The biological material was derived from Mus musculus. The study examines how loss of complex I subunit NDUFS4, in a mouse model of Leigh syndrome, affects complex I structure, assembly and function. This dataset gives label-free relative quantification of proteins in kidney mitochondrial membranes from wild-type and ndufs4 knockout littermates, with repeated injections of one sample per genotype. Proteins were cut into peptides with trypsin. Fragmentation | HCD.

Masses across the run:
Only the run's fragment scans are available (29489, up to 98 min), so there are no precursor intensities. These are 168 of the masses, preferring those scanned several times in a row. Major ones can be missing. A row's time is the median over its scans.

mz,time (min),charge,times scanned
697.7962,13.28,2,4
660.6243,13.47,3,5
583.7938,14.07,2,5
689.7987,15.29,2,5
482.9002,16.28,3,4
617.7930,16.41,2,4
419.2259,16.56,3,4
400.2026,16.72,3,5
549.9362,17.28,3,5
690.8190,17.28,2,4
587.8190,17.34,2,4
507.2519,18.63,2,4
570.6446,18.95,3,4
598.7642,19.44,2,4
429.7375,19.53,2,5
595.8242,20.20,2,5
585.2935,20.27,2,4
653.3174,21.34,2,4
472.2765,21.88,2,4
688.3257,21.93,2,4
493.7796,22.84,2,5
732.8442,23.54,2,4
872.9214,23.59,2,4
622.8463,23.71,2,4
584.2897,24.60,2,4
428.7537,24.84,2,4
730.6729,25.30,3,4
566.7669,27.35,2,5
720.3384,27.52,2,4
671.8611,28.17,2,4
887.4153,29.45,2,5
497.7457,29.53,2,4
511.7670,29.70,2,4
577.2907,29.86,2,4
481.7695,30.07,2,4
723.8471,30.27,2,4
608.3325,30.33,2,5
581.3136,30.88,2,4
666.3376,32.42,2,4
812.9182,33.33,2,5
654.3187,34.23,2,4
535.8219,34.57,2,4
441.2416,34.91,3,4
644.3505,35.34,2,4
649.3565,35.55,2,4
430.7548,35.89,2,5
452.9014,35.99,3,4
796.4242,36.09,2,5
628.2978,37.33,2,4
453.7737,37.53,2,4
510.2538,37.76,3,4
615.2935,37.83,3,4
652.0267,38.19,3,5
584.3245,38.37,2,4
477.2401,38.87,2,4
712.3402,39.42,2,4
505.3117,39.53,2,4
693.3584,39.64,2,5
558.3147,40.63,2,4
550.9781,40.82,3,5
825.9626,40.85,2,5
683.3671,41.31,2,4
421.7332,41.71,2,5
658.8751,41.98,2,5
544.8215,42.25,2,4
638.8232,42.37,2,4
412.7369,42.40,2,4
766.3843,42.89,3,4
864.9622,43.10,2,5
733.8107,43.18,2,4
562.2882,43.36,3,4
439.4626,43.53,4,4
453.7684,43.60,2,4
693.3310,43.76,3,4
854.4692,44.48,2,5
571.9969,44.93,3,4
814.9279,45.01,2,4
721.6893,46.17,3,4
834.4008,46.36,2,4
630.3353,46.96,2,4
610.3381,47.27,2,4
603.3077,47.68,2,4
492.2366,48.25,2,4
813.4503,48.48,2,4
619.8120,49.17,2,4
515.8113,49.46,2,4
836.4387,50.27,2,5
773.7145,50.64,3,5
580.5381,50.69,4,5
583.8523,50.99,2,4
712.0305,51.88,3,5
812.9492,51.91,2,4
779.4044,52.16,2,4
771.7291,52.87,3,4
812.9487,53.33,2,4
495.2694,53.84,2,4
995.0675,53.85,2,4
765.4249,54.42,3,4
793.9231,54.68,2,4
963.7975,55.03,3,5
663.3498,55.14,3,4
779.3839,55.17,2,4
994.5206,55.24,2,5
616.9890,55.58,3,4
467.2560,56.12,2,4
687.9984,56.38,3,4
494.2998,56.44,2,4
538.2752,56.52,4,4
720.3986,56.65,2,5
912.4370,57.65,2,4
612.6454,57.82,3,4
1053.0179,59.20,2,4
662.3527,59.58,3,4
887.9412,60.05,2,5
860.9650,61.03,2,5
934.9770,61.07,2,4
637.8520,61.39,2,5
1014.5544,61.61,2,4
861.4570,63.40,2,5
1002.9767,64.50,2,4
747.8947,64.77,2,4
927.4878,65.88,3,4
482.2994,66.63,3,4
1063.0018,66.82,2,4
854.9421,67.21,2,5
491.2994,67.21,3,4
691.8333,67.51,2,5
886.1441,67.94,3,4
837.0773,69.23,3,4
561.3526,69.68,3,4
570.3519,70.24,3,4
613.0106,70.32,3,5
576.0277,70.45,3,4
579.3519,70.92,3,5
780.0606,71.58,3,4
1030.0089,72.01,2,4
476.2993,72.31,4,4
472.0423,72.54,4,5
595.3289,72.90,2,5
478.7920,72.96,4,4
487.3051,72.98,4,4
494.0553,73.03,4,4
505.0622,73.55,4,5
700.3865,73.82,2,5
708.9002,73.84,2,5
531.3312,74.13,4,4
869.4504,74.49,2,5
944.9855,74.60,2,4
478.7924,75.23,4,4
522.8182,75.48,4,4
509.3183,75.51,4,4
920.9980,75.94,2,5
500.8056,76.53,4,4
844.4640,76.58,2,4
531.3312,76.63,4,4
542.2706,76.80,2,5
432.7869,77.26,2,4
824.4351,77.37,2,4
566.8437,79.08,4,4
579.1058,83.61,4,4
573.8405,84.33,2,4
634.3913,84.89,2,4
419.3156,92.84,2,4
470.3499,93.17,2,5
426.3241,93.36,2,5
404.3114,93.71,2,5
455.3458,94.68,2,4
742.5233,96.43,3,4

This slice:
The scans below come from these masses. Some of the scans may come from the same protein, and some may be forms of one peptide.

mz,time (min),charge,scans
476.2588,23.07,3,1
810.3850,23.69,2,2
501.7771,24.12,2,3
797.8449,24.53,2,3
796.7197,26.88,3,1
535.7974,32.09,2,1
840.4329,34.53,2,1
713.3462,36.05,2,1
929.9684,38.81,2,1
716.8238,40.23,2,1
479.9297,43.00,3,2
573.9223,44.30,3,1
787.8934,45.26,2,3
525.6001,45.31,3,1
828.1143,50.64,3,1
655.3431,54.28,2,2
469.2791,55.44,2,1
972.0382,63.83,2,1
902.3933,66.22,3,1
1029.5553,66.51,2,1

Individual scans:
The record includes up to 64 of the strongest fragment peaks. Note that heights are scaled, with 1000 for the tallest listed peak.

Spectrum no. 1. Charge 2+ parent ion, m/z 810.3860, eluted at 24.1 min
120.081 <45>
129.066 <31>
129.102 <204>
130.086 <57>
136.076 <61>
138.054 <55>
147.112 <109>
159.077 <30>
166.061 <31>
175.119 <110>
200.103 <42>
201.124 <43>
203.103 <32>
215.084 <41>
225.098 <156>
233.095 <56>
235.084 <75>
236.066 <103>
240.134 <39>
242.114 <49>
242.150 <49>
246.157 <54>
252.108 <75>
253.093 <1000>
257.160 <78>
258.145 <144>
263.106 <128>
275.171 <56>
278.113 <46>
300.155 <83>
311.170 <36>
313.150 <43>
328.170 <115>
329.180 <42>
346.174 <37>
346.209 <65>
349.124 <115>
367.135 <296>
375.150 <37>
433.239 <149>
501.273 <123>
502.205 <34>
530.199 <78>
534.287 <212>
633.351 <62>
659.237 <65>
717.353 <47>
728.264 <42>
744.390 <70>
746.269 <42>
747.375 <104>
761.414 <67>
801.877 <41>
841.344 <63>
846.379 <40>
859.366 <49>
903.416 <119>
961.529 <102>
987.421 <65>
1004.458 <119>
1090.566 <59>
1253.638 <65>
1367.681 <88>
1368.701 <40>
Proposed peptide: DHNYESIQVTSAQK
Confidence in the match: 99%
From: Delta(3,5)-Delta(2,4)-dienoyl-CoA isomerase, mitochondrial (Ech1, O35459)
Fragment annotation: [(129.102, "y1-H2O"), (130.086, "y1-NH3"), (136.076, "Imm-Y"), (147.112, "y1"), (159.077, "int(SA)"), (200.103, "int(AQ)"), (201.124, "int(SI)"), (225.098, "a2"), (235.084, "b2-H2O"), (242.150, "int(IQ)"), (252.108, "int(HN)"), (253.093, "b2"), (257.160, "y2-H2O"), (258.145, "y2-NH3"), (275.171, "y2"), (278.113, "int(NY)"), (329.180, "y3-NH3"), (346.209, "y3"), (349.124, "b3-H2O"), (367.135, "b3"), (433.239, "y4"), (502.205, "a4"), (530.199, "b4"), (534.287, "y5"), (633.351, "y6"), (659.237, "b5"), (728.264, "b6-H2O"), (744.390, "y7-NH3"), (746.269, "b6"), (761.414, "y7"), (801.877, "parent-NH3²⁺"), (841.344, "b7-H2O"), (859.366, "b7"), (961.529, "y9"), (987.421, "b8"), (1090.566, "y10"), (1253.638, "y11"), (1367.681, "y12")]

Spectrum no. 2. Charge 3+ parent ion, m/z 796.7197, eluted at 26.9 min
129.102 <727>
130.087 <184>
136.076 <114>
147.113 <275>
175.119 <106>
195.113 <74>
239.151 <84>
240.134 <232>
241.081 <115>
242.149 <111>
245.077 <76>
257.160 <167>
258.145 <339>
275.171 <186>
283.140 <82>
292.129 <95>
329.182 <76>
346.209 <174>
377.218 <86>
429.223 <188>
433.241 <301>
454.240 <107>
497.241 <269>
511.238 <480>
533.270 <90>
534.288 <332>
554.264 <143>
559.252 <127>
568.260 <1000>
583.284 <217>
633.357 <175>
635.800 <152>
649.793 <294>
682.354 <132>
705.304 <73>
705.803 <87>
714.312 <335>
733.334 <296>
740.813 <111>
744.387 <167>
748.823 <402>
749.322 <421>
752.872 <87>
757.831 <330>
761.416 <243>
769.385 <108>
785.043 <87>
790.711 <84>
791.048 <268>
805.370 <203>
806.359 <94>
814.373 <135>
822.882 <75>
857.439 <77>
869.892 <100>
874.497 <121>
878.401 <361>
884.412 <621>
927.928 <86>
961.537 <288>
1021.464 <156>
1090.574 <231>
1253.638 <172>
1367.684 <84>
Against scan 1, the neutral mass is about 768.38 Da heavier. The peaks in common include that scan's y4, y5, y6, y7, y9, y10, y11 and y12. Shifted by that mass: that scan's b2 to 1021.464 (b9 here).
Proposed peptide: RAPEEVSDHNYESIQVTSAQK
Confidence in the match: 99%
From: Delta(3,5)-Delta(2,4)-dienoyl-CoA isomerase, mitochondrial (Ech1, O35459)
Fragment annotation: [(129.102, "y1-H2O"), (130.087, "y1-NH3"), (136.076, "Imm-Y"), (147.113, "y1"), (242.149, "int(IQ)"), (257.160, "y2-H2O"), (258.145, "y2-NH3"), (275.171, "y2"), (283.140, "b5-H2O²⁺"), (329.182, "y3-NH3"), (346.209, "y3"), (433.241, "y4"), (454.240, "b4"), (511.238, "b9²⁺"), (534.288, "y5"), (559.252, "b10-H2O²⁺"), (568.260, "b10²⁺"), (583.284, "b5"), (633.357, "y6"), (649.793, "b11²⁺"), (682.354, "b6"), (705.304, "b12-H2O²⁺"), (705.803, "b12-NH3²⁺"), (714.312, "b12²⁺"), (744.387, "y7-NH3"), (748.823, "b13-H2O²⁺"), (749.322, "b13-NH3²⁺"), (752.872, "y13²⁺"), (757.831, "b13²⁺"), (761.416, "y7"), (769.385, "b7"), (790.711, "parent-H2O³⁺"), (791.048, "parent-NH3³⁺"), (805.370, "b14-H2O²⁺"), (814.373, "b14²⁺"), (869.892, "b15-NH3²⁺"), (874.497, "y8"), (878.401, "b15²⁺"), (884.412, "b8"), (927.928, "b16²⁺"), (961.537, "y9"), (1021.464, "b9"), (1090.574, "y10"), (1253.638, "y11"), (1367.684, "y12")]

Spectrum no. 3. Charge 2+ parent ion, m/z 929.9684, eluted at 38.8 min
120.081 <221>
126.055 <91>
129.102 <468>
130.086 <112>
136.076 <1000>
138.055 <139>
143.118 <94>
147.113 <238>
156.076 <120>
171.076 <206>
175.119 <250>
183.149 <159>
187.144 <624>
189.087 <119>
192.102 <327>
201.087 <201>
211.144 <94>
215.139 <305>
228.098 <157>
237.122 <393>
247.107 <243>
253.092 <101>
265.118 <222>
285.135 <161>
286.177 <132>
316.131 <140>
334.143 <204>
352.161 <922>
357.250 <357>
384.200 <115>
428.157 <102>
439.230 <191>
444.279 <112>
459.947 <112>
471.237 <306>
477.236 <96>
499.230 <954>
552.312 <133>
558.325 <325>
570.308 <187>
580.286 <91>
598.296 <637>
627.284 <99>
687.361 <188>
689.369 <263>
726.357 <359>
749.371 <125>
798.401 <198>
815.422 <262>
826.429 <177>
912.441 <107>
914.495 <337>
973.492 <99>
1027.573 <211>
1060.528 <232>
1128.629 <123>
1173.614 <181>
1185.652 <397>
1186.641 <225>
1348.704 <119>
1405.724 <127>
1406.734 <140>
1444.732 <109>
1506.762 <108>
Proposed peptide: TLAEGDVLSFHHITYR
Confidence in the match: 90%
From: Broad substrate specificity ATP-binding cassette transporter ABCG2 (Abcg2, Q7TMS5)
Fragment annotation: [(120.081, "Imm-F"), (136.076, "Imm-Y"), (175.119, "y1"), (187.144, "a2"), (215.139, "b2"), (286.177, "b3"), (439.230, "y3"), (552.312, "y4"), (689.369, "y5"), (826.429, "y6"), (973.492, "y7"), (1060.528, "y8"), (1173.614, "y9"), (1444.732, "y12")]

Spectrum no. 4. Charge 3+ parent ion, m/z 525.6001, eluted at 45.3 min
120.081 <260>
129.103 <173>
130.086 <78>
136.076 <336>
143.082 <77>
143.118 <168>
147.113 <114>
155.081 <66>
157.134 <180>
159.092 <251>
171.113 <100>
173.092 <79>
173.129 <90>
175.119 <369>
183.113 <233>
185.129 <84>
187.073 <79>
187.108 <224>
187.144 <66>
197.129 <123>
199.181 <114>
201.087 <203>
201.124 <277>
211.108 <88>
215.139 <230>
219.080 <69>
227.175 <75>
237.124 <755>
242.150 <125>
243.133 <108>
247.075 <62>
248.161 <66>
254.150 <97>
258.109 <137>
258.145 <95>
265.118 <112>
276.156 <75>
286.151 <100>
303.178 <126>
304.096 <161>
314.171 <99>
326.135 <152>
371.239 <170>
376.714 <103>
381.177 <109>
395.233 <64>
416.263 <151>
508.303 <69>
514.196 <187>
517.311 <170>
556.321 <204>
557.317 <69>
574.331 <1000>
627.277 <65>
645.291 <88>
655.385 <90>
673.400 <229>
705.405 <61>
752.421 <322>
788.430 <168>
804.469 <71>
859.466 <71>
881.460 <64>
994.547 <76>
Proposed peptide: EVDMGLAADVGTLQR
Confidence in the match: 99%
From: Delta(3,5)-Delta(2,4)-dienoyl-CoA isomerase, mitochondrial (Ech1, O35459)
Fragment annotation: [(175.119, "y1"), (201.124, "a2"), (211.108, "b2-H2O"), (242.150, "int(GLA)"), (258.109, "int(AAD)"), (258.145, "int(VGT)"), (286.151, "y2-NH3"), (303.178, "y2"), (304.096, "int(DMG)"), (326.135, "b3-H2O"), (416.263, "y3"), (514.196, "b5-H2O"), (517.311, "y4"), (556.321, "y5-H2O"), (574.331, "y5"), (627.277, "b6-H2O"), (645.291, "b6"), (655.385, "y6-H2O"), (673.400, "y6"), (788.430, "y7"), (859.466, "y8")]
Apparently also in the isolation window: TYAEILEPFHPVR (3+, m/z 524.61): b2 265.118, y3 371.239, y4 508.303, y6 752.421, y7 881.460, y8 994.547

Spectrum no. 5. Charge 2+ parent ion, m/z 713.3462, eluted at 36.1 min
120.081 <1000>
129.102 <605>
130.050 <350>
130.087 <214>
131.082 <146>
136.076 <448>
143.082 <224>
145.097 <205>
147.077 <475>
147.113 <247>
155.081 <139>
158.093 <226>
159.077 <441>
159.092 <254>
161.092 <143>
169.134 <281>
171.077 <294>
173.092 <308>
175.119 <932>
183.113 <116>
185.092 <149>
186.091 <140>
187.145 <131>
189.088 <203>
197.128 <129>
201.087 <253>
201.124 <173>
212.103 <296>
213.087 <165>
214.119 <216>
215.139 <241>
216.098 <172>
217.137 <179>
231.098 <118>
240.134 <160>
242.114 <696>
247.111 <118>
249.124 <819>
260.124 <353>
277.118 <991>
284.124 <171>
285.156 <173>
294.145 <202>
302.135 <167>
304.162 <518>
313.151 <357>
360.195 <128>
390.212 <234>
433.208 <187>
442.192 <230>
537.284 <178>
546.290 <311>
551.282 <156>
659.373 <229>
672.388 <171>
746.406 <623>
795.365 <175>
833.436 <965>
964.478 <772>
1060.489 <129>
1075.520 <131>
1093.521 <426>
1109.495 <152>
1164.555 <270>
Proposed peptide: no confident match

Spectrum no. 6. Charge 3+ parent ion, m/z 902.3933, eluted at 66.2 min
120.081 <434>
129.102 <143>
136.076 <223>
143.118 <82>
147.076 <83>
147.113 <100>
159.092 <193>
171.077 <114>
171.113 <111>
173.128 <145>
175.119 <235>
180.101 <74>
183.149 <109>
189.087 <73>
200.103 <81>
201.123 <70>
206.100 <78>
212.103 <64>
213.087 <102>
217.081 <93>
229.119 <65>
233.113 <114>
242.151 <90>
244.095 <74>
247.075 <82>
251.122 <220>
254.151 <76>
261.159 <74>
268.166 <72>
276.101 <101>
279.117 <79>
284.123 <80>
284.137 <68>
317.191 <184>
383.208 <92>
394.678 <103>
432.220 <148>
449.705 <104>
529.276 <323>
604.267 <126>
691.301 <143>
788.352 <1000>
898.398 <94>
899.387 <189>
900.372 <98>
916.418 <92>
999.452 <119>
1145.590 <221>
Proposed peptide: MFTSGIDLMDMASELM(+15.99)QPSGDDAAR
Confidence in the match: 35%
Competing matches: MFTSGIDLMDM(+15.99)ASELMQPSGDDAAR (prob. 25%); MFTSGIDLM(+15.99)DMASELMQPSGDDAAR (prob. 25%)
From: Delta(3,5)-Delta(2,4)-dienoyl-CoA isomerase, mitochondrial (Ech1, O35459)
Fragment annotation for the leading candidate: [(120.081, "Imm-F"), (143.118, "int(GI-CO)"), (171.077, "int(TS-H2O)"), (171.113, "int(GI)"), (175.119, "y1"), (189.087, "int(TS)"), (201.123, "int(ID-CO)"), (217.081, "int(SE)"), (229.119, "int(ID)"), (247.075, "int(MD)"), (251.122, "a2"), (276.101, "int(M(+15.99)Q)"), (279.117, "b2"), (317.191, "y3"), (394.678, "y8²⁺"), (432.220, "y4"), (449.705, "y9-H2O²⁺"), (604.267, "y6"), (691.301, "y7"), (788.352, "y8"), (898.398, "y9-H2O"), (899.387, "y9-NH3"), (916.418, "y9"), (999.452, "y10-CH4SO")]

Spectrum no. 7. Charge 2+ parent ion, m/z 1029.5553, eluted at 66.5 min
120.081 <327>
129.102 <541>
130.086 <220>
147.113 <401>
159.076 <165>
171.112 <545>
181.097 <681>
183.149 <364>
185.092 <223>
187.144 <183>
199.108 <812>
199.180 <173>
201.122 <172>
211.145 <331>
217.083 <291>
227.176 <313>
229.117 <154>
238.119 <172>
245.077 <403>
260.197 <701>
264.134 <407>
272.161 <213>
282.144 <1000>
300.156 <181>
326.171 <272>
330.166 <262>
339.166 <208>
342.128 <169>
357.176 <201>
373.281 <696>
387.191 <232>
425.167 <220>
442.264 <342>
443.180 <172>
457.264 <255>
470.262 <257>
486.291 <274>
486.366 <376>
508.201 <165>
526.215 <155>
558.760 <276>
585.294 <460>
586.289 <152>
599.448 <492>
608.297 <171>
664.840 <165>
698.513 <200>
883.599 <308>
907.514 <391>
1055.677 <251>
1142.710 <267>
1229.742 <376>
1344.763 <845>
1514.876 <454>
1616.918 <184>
Proposed peptide: DEPTTGLDSSTANAVLLLLK
Confidence in the match: 99%
From: Broad substrate specificity ATP-binding cassette transporter ABCG2 (Abcg2, Q7TMS5)
Fragment annotation: [(129.102, "y1-H2O"), (130.086, "y1-NH3"), (147.113, "y1"), (159.076, "int(TG)"), (171.112, "int(GL)"), (181.097, "int(PT-H2O)"), (199.108, "int(PT)"), (199.180, "int(LL-CO)"), (201.122, "int(LD-CO)"), (217.083, "a2"), (227.176, "int(LL)"), (229.117, "int(LD)"), (245.077, "b2"), (260.197, "y2"), (272.161, "int(TGL)"), (282.144, "int(PTT-H2O)"), (300.156, "int(PTT)"), (342.128, "b3"), (357.176, "int(PTTG)"), (373.281, "y3"), (425.167, "b4-H2O"), (443.180, "b4"), (470.262, "int(PTTGL)"), (486.366, "y4"), (526.215, "b5-H2O"), (599.448, "y5"), (698.513, "y6"), (883.599, "y8"), (907.514, "y18²⁺"), (1055.677, "y10"), (1142.710, "y11"), (1229.742, "y12"), (1344.763, "y13"), (1514.876, "y15")]

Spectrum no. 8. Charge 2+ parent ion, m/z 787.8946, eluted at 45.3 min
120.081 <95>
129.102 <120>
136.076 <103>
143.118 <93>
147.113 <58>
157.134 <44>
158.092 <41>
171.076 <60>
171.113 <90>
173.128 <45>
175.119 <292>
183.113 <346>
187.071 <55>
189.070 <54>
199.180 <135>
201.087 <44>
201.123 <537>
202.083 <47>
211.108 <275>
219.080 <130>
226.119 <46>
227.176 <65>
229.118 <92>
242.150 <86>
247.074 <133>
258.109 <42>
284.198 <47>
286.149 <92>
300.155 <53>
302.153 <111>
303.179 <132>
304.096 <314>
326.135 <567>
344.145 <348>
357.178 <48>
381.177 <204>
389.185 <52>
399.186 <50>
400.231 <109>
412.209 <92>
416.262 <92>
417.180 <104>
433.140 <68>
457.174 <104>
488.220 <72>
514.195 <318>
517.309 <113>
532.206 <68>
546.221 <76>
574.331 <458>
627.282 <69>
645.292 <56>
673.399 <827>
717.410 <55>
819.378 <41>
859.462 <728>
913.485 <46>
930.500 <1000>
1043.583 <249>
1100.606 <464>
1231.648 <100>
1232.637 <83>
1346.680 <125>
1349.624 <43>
Same neutral mass as scan 4, in a different charge state and at about the same time. Shared peaks include scan 4's b6, y1, y2, y3, y4, y5, y6 and y8.
Proposed peptide: EVDMGLAADVGTLQR
Confidence in the match: 99%
From: Delta(3,5)-Delta(2,4)-dienoyl-CoA isomerase, mitochondrial (Ech1, O35459)
Fragment annotation: [(143.118, "int(GL-CO)"), (158.092, "y1-NH3"), (171.113, "int(GL)"), (175.119, "y1"), (187.071, "int(AD)"), (189.070, "int(MG)"), (201.123, "a2"), (211.108, "b2-H2O"), (219.080, "int(DM-CO)"), (229.118, "b2"), (242.150, "int(LQ)"), (247.074, "int(DM)"), (258.109, "int(AAD)"), (286.149, "y2-NH3"), (302.153, "int(MGL)"), (303.179, "y2"), (304.096, "int(DMG)"), (326.135, "b3-H2O"), (344.145, "b3"), (357.178, "int(AADV)"), (416.262, "y3"), (417.180, "int(DMGL)"), (457.174, "b4-H2O"), (514.195, "b5-H2O"), (517.309, "y4"), (532.206, "b5"), (574.331, "y5"), (627.282, "b6-H2O"), (645.292, "b6"), (673.399, "y6"), (859.462, "y8"), (930.500, "y9"), (1043.583, "y10"), (1100.606, "y11"), (1231.648, "y12"), (1346.680, "y13")]

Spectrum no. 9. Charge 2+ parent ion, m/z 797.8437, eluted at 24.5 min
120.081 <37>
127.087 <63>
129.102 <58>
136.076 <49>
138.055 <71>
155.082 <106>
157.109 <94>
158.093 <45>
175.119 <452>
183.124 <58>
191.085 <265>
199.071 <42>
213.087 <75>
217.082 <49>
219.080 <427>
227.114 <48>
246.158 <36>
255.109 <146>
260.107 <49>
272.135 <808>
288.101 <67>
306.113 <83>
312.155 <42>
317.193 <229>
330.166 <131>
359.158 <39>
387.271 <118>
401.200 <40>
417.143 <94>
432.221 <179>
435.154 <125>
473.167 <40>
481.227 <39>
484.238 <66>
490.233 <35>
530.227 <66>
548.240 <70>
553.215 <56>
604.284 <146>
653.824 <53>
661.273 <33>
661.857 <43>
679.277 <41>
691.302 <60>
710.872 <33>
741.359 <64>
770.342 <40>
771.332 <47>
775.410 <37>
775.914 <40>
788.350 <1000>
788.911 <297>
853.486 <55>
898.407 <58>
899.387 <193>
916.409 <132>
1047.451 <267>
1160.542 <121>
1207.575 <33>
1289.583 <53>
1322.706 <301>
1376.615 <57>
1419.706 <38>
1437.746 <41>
Proposed peptide: M(+15.99)ASELMQPSGDDAAR
Confidence in the match: 99%
From: Delta(3,5)-Delta(2,4)-dienoyl-CoA isomerase, mitochondrial (Ech1, O35459)
Fragment annotation: [(155.082, "b2-CH4SO"), (157.109, "y1-H2O"), (158.093, "y1-NH3"), (175.119, "y1"), (191.085, "a2"), (199.071, "int(SE-H2O)"), (217.082, "int(SE)"), (219.080, "b2"), (246.158, "y2"), (260.107, "int(MQ)"), (288.101, "b3-H2O"), (306.113, "b3"), (312.155, "int(SEL-H2O)"), (317.193, "y3"), (330.166, "int(SEL)"), (401.200, "int(ASEL)"), (417.143, "b4-H2O"), (432.221, "y4"), (435.154, "b4"), (484.238, "b5-CH4SO"), (530.227, "b5-H2O"), (548.240, "b5"), (661.273, "b6-H2O"), (679.277, "b6"), (691.302, "y7"), (770.342, "y8-H2O"), (771.332, "y8-NH3"), (788.350, "y8"), (898.407, "y9-H2O"), (899.387, "y9-NH3"), (916.409, "y9"), (1047.451, "y10"), (1160.542, "y11"), (1289.583, "y12"), (1376.615, "y13")]

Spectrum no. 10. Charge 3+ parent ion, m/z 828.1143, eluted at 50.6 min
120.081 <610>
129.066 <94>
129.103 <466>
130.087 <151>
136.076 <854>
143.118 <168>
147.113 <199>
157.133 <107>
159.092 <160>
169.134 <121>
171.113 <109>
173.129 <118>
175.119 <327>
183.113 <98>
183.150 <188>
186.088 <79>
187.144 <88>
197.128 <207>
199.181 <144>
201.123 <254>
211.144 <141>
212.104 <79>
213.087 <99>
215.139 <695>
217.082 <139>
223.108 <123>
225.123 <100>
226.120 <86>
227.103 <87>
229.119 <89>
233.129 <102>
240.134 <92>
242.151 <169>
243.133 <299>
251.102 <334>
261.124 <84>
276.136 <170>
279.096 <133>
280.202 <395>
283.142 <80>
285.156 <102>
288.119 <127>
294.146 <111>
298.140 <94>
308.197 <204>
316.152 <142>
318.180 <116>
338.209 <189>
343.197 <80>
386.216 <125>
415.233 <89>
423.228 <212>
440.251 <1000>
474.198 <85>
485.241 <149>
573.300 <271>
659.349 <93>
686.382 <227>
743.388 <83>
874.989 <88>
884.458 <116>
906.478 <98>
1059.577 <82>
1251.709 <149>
Proposed peptide: EILSDIN(+0.98)GIM(+15.99)KPGLNAILGPTGGGK
Confidence in the match: 85%
From: Broad substrate specificity ATP-binding cassette transporter ABCG2 (Abcg2, Q7TMS5)
Fragment annotation: [(129.103, "y1-H2O"), (130.087, "y1-NH3"), (147.113, "y1"), (215.139, "a2"), (225.123, "b2-H2O"), (243.133, "b2"), (285.156, "int(GLN)"), (298.140, "int(LSD-H2O)"), (316.152, "int(LSD)"), (318.180, "y4"), (338.209, "b3-H2O"), (573.300, "y7"), (686.382, "y8"), (906.478, "y19²⁺"), (1251.709, "y14")]

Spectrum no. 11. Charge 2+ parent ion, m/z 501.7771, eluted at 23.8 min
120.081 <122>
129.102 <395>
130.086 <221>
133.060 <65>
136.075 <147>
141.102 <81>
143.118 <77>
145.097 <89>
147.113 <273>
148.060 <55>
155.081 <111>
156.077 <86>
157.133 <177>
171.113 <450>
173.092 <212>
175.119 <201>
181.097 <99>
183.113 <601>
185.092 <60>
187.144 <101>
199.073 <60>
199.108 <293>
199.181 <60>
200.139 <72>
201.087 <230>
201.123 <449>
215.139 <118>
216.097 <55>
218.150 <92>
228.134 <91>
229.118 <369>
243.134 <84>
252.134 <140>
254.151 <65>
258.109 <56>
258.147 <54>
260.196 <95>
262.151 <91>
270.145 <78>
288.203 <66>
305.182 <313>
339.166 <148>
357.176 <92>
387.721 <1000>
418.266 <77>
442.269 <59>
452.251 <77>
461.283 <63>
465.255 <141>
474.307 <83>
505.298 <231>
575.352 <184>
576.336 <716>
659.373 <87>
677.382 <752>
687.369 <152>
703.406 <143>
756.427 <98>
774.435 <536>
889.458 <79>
Proposed peptide: LDPTASISAK
Confidence in the match: 99%
From: Non-selective voltage-gated ion channel VDAC2 (Vdac2, Q60930)
Fragment annotation: [(129.102, "y1-H2O"), (130.086, "y1-NH3"), (145.097, "int(TA-CO)"), (147.113, "y1"), (155.081, "int(TA-H2O)"), (171.113, "int(PT-CO)"), (173.092, "int(TA)"), (181.097, "int(PT-H2O)"), (199.108, "int(PT)"), (200.139, "y2-H2O"), (201.123, "a2"), (218.150, "y2"), (229.118, "b2"), (252.134, "int(PTA-H2O)"), (270.145, "int(PTA)"), (305.182, "y3"), (357.176, "int(PTAS)"), (387.721, "y8²⁺"), (418.266, "y4"), (505.298, "y5"), (576.336, "y6"), (659.373, "y7-H2O"), (677.382, "y7"), (756.427, "y8-H2O"), (774.435, "y8"), (889.458, "y9")]

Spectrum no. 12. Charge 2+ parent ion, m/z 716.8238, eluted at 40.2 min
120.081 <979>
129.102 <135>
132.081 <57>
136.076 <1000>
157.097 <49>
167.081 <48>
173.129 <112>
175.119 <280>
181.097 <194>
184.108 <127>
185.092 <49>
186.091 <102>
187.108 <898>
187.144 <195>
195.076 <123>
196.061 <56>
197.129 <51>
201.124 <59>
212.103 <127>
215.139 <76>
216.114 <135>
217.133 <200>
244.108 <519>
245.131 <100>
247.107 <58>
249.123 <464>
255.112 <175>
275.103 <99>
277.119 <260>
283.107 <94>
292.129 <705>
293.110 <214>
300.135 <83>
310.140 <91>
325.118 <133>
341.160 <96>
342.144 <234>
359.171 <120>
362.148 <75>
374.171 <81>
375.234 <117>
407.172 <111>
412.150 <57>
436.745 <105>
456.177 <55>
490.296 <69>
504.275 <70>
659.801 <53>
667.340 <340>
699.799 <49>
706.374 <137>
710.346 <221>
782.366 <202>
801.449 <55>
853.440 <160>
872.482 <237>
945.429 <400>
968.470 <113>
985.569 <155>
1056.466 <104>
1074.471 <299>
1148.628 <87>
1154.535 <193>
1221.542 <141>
Proposed peptide: NPFEYDYETVR
Confidence in the match: 99%
From: Sodium/potassium-transporting ATPase subunit gamma (Fxyd2, Q04646)
Fragment annotation: [(120.081, "Imm-F"), (136.076, "Imm-Y"), (175.119, "y1"), (184.108, "a2"), (195.076, "b2-NH3"), (212.103, "b2"), (341.160, "b3-H2O"), (342.144, "b3-NH3"), (359.171, "b3"), (374.171, "int(PFE)"), (375.234, "y3"), (504.275, "y4"), (659.801, "y10²⁺"), (667.340, "y5"), (782.366, "y6"), (945.429, "y7"), (1056.466, "y8-H2O"), (1074.471, "y8"), (1221.542, "y9")]

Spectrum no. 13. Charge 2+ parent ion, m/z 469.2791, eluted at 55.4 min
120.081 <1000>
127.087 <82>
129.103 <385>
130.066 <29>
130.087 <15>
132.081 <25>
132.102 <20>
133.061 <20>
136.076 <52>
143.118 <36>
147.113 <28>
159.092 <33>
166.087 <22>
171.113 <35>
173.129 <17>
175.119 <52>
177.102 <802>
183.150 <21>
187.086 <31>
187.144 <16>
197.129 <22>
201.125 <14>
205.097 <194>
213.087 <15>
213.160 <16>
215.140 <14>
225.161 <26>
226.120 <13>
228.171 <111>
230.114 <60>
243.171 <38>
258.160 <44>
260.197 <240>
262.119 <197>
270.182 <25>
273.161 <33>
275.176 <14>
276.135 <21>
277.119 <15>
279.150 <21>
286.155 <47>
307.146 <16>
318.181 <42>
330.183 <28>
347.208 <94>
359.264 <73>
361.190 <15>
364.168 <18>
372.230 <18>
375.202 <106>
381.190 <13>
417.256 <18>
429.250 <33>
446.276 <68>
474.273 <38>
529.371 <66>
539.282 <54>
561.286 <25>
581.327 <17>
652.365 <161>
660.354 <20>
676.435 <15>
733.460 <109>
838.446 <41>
Proposed peptide: GFGFGLVKL
Confidence in the match: 99%
From: Non-selective voltage-gated ion channel VDAC2 (Vdac2, Q60930)
Fragment annotation: [(120.081, "Imm-F"), (132.102, "y1"), (143.118, "int(GL-CO)"), (171.113, "int(GL)"), (177.102, "a2"), (187.086, "b2-H2O"), (205.097, "b2"), (213.160, "int(LV)"), (228.171, "int(VK)"), (243.171, "y2-NH3"), (260.197, "y2"), (262.119, "b3"), (270.182, "int(GLV)"), (318.181, "int(FGL)"), (359.264, "y3"), (375.202, "int(GFGL)"), (529.371, "y5"), (561.286, "b6-H2O"), (660.354, "b7-H2O"), (676.435, "y6"), (733.460, "y7")]

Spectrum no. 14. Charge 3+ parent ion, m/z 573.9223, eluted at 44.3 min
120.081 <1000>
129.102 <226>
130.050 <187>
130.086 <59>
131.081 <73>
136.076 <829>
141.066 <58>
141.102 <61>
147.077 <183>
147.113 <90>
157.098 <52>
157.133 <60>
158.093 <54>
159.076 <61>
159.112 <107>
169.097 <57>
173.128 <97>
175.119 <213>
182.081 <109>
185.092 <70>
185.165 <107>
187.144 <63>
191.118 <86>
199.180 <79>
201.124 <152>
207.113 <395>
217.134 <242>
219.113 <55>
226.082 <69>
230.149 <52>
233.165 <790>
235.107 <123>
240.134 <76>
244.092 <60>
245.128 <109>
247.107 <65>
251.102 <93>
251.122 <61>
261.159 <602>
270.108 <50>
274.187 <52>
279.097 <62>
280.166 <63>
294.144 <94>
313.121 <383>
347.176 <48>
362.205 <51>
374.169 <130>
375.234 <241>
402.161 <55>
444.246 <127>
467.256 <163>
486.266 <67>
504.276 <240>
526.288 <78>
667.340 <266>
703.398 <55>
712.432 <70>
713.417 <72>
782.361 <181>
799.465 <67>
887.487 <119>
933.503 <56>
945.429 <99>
Against scan 12, the neutral mass is about 287.11 Da heavier. The peaks in common include scan 12's y1, y3, y4, y5, y6 and y7.
Proposed peptide: GTENPFEYDYETVR
Confidence in the match: 99%
From: Sodium/potassium-transporting ATPase subunit gamma (Fxyd2, Q04646)
Fragment annotation: [(120.081, "Imm-F"), (131.081, "a2"), (136.076, "Imm-Y"), (141.066, "b2-H2O"), (158.093, "y1-NH3"), (159.076, "b2"), (175.119, "y1"), (270.108, "b3-H2O"), (274.187, "y2"), (374.169, "a4"), (375.234, "y3"), (402.161, "b4"), (486.266, "y4-H2O"), (504.276, "y4"), (667.340, "y5"), (782.361, "y6"), (945.429, "y7")]

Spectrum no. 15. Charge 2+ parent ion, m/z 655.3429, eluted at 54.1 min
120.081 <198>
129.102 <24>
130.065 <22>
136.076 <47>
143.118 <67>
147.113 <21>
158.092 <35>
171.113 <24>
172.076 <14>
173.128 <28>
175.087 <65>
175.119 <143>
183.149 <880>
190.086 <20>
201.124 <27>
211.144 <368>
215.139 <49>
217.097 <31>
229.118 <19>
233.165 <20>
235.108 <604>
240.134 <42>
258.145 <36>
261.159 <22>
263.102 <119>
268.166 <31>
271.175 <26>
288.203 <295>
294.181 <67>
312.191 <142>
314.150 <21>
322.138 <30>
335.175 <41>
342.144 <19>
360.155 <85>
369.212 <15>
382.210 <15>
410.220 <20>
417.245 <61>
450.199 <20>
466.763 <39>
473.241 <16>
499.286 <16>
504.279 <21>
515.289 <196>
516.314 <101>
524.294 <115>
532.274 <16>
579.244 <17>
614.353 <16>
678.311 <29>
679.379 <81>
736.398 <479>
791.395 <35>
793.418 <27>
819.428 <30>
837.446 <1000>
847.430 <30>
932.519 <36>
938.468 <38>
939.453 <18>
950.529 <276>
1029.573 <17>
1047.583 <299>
Proposed peptide: DFPLTGYVELR
Confidence in the match: 99%
From: NADH dehydrogenase [ubiquinone] iron-sulfur protein 3, mitochondrial (Ndufs3, Q9DCT2)
Fragment annotation: [(120.081, "Imm-F"), (136.076, "Imm-Y"), (158.092, "y1-NH3"), (175.119, "y1"), (183.149, "int(PL-CO)"), (201.124, "int(VE-CO)"), (211.144, "int(PL)"), (215.139, "int(LT)"), (229.118, "int(VE)"), (235.108, "a2"), (263.102, "b2"), (271.175, "y2-NH3"), (288.203, "y2"), (294.181, "int(PLT-H2O)"), (312.191, "int(PLT)"), (322.138, "int(TGY)"), (342.144, "b3-H2O"), (360.155, "b3"), (369.212, "int(PLTG)"), (410.220, "y7-H2O²⁺"), (417.245, "y3"), (466.763, "y8-H2O²⁺"), (473.241, "b4"), (499.286, "y4-NH3"), (515.289, "y9-H2O²⁺"), (516.314, "y4"), (524.294, "y9²⁺"), (532.274, "int(PLTGY)"), (679.379, "y5"), (736.398, "y6"), (819.428, "y7-H2O"), (837.446, "y7"), (932.519, "y8-H2O"), (950.529, "y8"), (1029.573, "y9-H2O"), (1047.583, "y9")]

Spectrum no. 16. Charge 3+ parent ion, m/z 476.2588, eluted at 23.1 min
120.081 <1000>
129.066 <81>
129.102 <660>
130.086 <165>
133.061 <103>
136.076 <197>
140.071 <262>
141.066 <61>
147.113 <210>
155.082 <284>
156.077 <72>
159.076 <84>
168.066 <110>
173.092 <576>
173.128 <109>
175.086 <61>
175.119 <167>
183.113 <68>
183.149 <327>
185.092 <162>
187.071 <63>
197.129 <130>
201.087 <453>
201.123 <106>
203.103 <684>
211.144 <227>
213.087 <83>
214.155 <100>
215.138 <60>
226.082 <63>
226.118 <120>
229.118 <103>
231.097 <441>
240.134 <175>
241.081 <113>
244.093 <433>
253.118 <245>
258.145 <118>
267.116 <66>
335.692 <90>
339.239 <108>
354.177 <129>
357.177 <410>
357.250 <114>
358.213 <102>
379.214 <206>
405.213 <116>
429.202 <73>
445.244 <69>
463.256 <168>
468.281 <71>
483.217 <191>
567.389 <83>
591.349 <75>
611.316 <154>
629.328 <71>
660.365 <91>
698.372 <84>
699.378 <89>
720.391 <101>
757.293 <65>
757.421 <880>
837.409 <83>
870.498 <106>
Proposed peptide: AELDQLPGAQEKK
Confidence in the match: 90%
From: Broad substrate specificity ATP-binding cassette transporter ABCG2 (Abcg2, Q7TMS5)
Fragment annotation: [(129.102, "y1-H2O"), (130.086, "y1-NH3"), (147.113, "y1"), (173.092, "a2"), (201.087, "b2"), (226.118, "int(PGA)"), (258.145, "y4-NH3²⁺"), (354.177, "int(PGAQ)"), (357.177, "int(LDQ)"), (379.214, "y7²⁺"), (429.202, "b4"), (483.217, "int(PGAQE)"), (611.316, "int(PGAQEK)"), (660.365, "y6"), (757.421, "y7"), (870.498, "y8")]

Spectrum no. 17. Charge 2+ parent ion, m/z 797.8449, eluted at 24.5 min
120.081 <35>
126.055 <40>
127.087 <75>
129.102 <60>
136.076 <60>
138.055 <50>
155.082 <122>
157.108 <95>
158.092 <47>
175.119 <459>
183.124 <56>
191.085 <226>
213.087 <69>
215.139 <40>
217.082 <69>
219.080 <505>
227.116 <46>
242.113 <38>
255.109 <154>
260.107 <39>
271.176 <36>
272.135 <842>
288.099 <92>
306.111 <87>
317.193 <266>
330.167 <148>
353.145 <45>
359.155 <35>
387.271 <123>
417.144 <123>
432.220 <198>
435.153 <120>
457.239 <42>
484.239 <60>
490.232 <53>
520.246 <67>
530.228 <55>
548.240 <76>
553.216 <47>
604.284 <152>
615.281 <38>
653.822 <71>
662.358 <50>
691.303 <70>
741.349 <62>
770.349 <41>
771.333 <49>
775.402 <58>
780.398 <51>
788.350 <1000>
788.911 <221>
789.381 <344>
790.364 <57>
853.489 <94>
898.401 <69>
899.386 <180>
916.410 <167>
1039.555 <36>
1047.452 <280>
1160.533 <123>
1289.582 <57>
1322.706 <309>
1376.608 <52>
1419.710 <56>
The same precursor as scan 9 and at about the same time. Shared peaks include scan 9's y4, y7, y8, y9, y10, y11, y12 and y13.
Proposed peptide: M(+15.99)ASELMQPSGDDAAR
Confidence in the match: 99%
From: Delta(3,5)-Delta(2,4)-dienoyl-CoA isomerase, mitochondrial (Ech1, O35459)
Fragment annotation: [(155.082, "b2-CH4SO"), (157.108, "y1-H2O"), (158.092, "y1-NH3"), (175.119, "y1"), (191.085, "a2"), (217.082, "int(SE)"), (219.080, "b2"), (242.113, "b3-CH4SO"), (260.107, "int(MQ)"), (288.099, "b3-H2O"), (306.111, "b3"), (317.193, "y3"), (330.167, "int(SEL)"), (417.144, "b4-H2O"), (432.220, "y4"), (435.153, "b4"), (484.239, "b5-CH4SO"), (520.246, "a5"), (530.228, "b5-H2O"), (548.240, "b5"), (615.281, "b6-CH4SO"), (691.303, "y7"), (770.349, "y8-H2O"), (771.333, "y8-NH3"), (788.350, "y8"), (898.401, "y9-H2O"), (899.386, "y9-NH3"), (916.410, "y9"), (1047.452, "y10"), (1160.533, "y11"), (1289.582, "y12"), (1376.608, "y13")]

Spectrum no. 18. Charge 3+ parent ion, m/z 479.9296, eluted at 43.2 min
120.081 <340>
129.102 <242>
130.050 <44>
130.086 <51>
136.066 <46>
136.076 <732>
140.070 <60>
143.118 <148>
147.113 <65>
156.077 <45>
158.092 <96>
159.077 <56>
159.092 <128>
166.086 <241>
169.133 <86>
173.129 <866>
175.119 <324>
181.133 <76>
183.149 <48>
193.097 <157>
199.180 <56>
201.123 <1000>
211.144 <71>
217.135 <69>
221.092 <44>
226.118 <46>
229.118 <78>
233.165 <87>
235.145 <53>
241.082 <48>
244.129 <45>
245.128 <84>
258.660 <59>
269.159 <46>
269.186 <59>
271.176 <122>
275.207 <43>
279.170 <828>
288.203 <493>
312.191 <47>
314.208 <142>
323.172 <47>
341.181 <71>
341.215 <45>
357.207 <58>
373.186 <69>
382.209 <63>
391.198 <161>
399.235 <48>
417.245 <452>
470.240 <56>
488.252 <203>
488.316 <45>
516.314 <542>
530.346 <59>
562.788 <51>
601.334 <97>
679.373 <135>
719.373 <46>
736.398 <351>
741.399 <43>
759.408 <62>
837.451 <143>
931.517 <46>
Against scan 15, this peptide measures about 128.10 Da heavier. Recurring here: that scan's y1, y2, y3, y4, y5, y6 and y7. Shifted by that mass: scan 15's b2 to 391.198 (b3 here), b3 to 488.252 (b4 here), b4 to 601.334 (b5 here).
Proposed peptide: KDFPLTGYVELR
Confidence in the match: 99%
From: NADH dehydrogenase [ubiquinone] iron-sulfur protein 3, mitochondrial (Ndufs3, Q9DCT2)
Fragment annotation: [(120.081, "Imm-F"), (136.076, "Imm-Y"), (158.092, "y1-NH3"), (159.077, "int(TG)"), (175.119, "y1"), (183.149, "int(PL-CO)"), (193.097, "int(GY-CO)"), (201.123, "int(VE-CO)"), (211.144, "int(PL)"), (217.135, "int(FP-CO)"), (221.092, "int(GY)"), (226.118, "b2-H2O"), (229.118, "int(VE)"), (244.129, "b2"), (245.128, "int(FP)"), (258.660, "y4²⁺"), (271.176, "y2-NH3"), (288.203, "y2"), (312.191, "int(PLT)"), (373.186, "b3-H2O"), (391.198, "b3"), (399.235, "y3-H2O"), (417.245, "y3"), (470.240, "b4-H2O"), (488.252, "b4"), (516.314, "y4"), (601.334, "b5"), (679.373, "y5"), (719.373, "y6-NH3"), (736.398, "y6"), (741.399, "b7-H2O"), (759.408, "b7"), (837.451, "y7")]

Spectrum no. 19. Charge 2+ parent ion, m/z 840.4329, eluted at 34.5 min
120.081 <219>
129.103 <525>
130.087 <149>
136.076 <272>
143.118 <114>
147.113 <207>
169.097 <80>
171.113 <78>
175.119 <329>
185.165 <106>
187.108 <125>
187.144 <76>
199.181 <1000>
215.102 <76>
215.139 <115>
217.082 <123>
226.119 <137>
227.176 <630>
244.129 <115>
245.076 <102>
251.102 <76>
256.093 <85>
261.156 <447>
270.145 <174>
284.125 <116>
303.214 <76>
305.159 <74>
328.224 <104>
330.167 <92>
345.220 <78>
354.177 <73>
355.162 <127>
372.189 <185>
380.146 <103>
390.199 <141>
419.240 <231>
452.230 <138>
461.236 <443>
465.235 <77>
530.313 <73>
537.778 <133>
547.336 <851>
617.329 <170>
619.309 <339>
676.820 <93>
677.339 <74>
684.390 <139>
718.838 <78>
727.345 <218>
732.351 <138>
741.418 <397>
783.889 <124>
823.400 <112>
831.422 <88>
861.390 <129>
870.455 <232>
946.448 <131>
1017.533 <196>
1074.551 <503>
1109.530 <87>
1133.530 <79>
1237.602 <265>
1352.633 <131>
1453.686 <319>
Proposed peptide: ILTDYGFEGHPFRK
Confidence in the match: 99%
From: NADH dehydrogenase [ubiquinone] iron-sulfur protein 3, mitochondrial (Ndufs3, Q9DCT2)
Fragment annotation: [(120.081, "Imm-F"), (129.103, "y1-H2O"), (130.087, "y1-NH3"), (136.076, "Imm-Y"), (147.113, "y1"), (187.144, "int(LT-CO)"), (199.181, "a2"), (215.139, "int(LT)"), (217.082, "int(TD)"), (227.176, "b2"), (303.214, "y2"), (328.224, "b3"), (330.167, "int(LTD)"), (380.146, "int(TDY)"), (530.313, "y4-NH3"), (537.778, "y9²⁺"), (547.336, "y4"), (619.309, "y10²⁺"), (676.820, "y11²⁺"), (684.390, "y5"), (718.838, "y12-NH3²⁺"), (727.345, "y12²⁺"), (741.418, "y6"), (783.889, "y13²⁺"), (831.422, "parent-H2O²⁺"), (870.455, "y7"), (1017.533, "y8"), (1074.551, "y9"), (1133.530, "b10"), (1237.602, "y10"), (1352.633, "y11"), (1453.686, "y12")]

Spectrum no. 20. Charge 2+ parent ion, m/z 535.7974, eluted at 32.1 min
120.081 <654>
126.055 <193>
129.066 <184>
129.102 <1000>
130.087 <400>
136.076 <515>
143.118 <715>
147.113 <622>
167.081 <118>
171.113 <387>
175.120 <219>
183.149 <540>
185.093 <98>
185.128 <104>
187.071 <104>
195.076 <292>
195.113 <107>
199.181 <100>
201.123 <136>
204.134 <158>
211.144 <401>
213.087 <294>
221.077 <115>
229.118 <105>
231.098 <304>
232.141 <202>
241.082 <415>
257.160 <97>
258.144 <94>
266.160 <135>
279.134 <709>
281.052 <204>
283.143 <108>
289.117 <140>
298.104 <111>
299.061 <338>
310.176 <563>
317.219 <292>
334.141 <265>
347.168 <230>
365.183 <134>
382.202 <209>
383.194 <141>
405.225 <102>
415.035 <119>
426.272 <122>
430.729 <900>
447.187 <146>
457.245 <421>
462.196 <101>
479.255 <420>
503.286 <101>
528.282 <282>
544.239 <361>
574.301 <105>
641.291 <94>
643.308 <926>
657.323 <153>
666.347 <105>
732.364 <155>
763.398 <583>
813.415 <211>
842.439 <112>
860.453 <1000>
Proposed peptide: IPPPYADLGK
Confidence in the match: 99%
From: Non-selective voltage-gated ion channel VDAC2 (Vdac2, Q60930)
Fragment annotation: [(129.102, "y1-H2O"), (130.087, "y1-NH3"), (136.076, "Imm-Y"), (147.113, "y1"), (183.149, "a2"), (204.134, "y2"), (211.144, "b2"), (317.219, "y3"), (382.202, "y7²⁺"), (430.729, "y8²⁺"), (447.187, "int(PYAD)"), (479.255, "y9²⁺"), (503.286, "y5"), (544.239, "int(PPYAD)"), (641.291, "int(PPPYAD)"), (657.323, "int(PPYADL)"), (666.347, "y6"), (763.398, "y7"), (842.439, "y8-H2O"), (860.453, "y8")]

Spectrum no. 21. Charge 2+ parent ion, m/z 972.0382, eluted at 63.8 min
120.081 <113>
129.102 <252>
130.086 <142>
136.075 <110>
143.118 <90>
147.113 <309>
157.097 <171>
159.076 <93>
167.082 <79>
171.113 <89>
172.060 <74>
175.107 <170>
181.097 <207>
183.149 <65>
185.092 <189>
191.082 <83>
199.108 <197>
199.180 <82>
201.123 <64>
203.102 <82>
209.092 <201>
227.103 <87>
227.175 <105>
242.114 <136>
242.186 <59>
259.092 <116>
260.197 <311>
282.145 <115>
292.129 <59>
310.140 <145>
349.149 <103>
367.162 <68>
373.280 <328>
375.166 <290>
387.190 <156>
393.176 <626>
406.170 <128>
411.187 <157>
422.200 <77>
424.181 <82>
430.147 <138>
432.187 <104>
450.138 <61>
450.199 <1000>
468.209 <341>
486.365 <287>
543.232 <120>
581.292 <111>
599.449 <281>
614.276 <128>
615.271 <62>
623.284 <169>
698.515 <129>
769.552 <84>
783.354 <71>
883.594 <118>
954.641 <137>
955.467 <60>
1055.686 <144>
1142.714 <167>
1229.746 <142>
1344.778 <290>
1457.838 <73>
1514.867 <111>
Compared with scan 7, the neutral mass is about 115.03 Da lighter. The peaks in common include scan 7's y5, y6, y8, y10, y11, y12, y13 and y15.
Proposed peptide: EPTTGLDSSTANAVLLLLK
Confidence in the match: 99%
From: Broad substrate specificity ATP-binding cassette transporter ABCG2 (Abcg2, Q7TMS5)
Fragment annotation: [(129.102, "y1-H2O"), (130.086, "y1-NH3"), (143.118, "int(GL-CO)"), (147.113, "y1"), (159.076, "int(TG)"), (171.113, "int(GL)"), (175.107, "int(TT-CO)"), (185.092, "int(TT-H2O)"), (199.108, "a2"), (199.180, "int(LL-CO)"), (203.102, "int(TT)"), (209.092, "b2-H2O"), (227.103, "b2"), (227.175, "int(LL)"), (242.186, "y2-H2O"), (260.197, "y2"), (310.140, "b3-H2O"), (373.280, "y3"), (387.190, "int(TGLD)"), (411.187, "b4-H2O"), (468.209, "b5-H2O"), (486.365, "y4"), (581.292, "b6-H2O"), (599.449, "y5"), (698.515, "y6"), (769.552, "y7"), (783.354, "b8-H2O"), (883.594, "y8"), (954.641, "y9"), (1055.686, "y10"), (1142.714, "y11"), (1229.746, "y12"), (1344.778, "y13"), (1457.838, "y14"), (1514.867, "y15")]

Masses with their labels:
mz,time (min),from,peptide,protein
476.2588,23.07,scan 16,AELDQLPGAQEKK,Abcg2
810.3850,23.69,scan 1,DHNYESIQVTSAQK,Ech1
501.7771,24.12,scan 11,LDPTASISAK,Vdac2
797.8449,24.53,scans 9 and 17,M(+15.99)ASELMQPSGDDAAR,Ech1
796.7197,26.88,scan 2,RAPEEVSDHNYESIQVTSAQK,Ech1
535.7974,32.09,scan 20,IPPPYADLGK,Vdac2
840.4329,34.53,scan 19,ILTDYGFEGHPFRK,Ndufs3
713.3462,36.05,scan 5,not assigned,-
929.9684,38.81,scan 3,TLAEGDVLSFHHITYR,Abcg2
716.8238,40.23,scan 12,NPFEYDYETVR,Fxyd2
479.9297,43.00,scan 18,KDFPLTGYVELR,Ndufs3
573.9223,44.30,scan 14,GTENPFEYDYETVR,Fxyd2
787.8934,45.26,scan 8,EVDMGLAADVGTLQR,Ech1
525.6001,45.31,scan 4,EVDMGLAADVGTLQR,Ech1
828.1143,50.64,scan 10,EILSDIN(+0.98)GIM(+15.99)KPGLNAILGPTGGGK,Abcg2
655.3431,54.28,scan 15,DFPLTGYVELR,Ndufs3
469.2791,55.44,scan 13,GFGFGLVKL,Vdac2
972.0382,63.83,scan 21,EPTTGLDSSTANAVLLLLK,Abcg2
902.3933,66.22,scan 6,MFTSGIDLMDMASELM(+15.99)QPSGDDAAR (site uncertain),Ech1
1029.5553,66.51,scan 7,DEPTTGLDSSTANAVLLLLK,Abcg2

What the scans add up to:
- Scans 1, 2, 4, 6, 8, 9 and 17: 5 peptides of Delta(3,5)-Delta(2,4)-dienoyl-CoA isomerase, mitochondrial (Ech1, O35459). These scans cover residues 44-64, 112-136 and 196-210 of its 327 residues.
- Scans 3, 7, 10, 16 and 21: 5 peptides of Broad substrate specificity ATP-binding cassette transporter ABCG2 (Abcg2, Q7TMS5). These scans cover residues 30-45, 61-85, 209-228 and 347-359 of its 657 residues.
- Scans 11, 13 and 20: 3 peptides of Non-selective voltage-gated ion channel VDAC2 (Vdac2, Q60930). These scans cover residues 15-24, 33-41 and 239-248 of its 295 residues.
- Scans 12 and 14: 2 peptides of Sodium/potassium-transporting ATPase subunit gamma (Fxyd2, Q04646). These scans cover residues 18-31 of its 70 residues.
- Scans 15, 18 and 19: 3 peptides of NADH dehydrogenase [ubiquinone] iron-sulfur protein 3, mitochondrial (Ndufs3, Q9DCT2). These scans cover residues 186-210 of its 263 residues.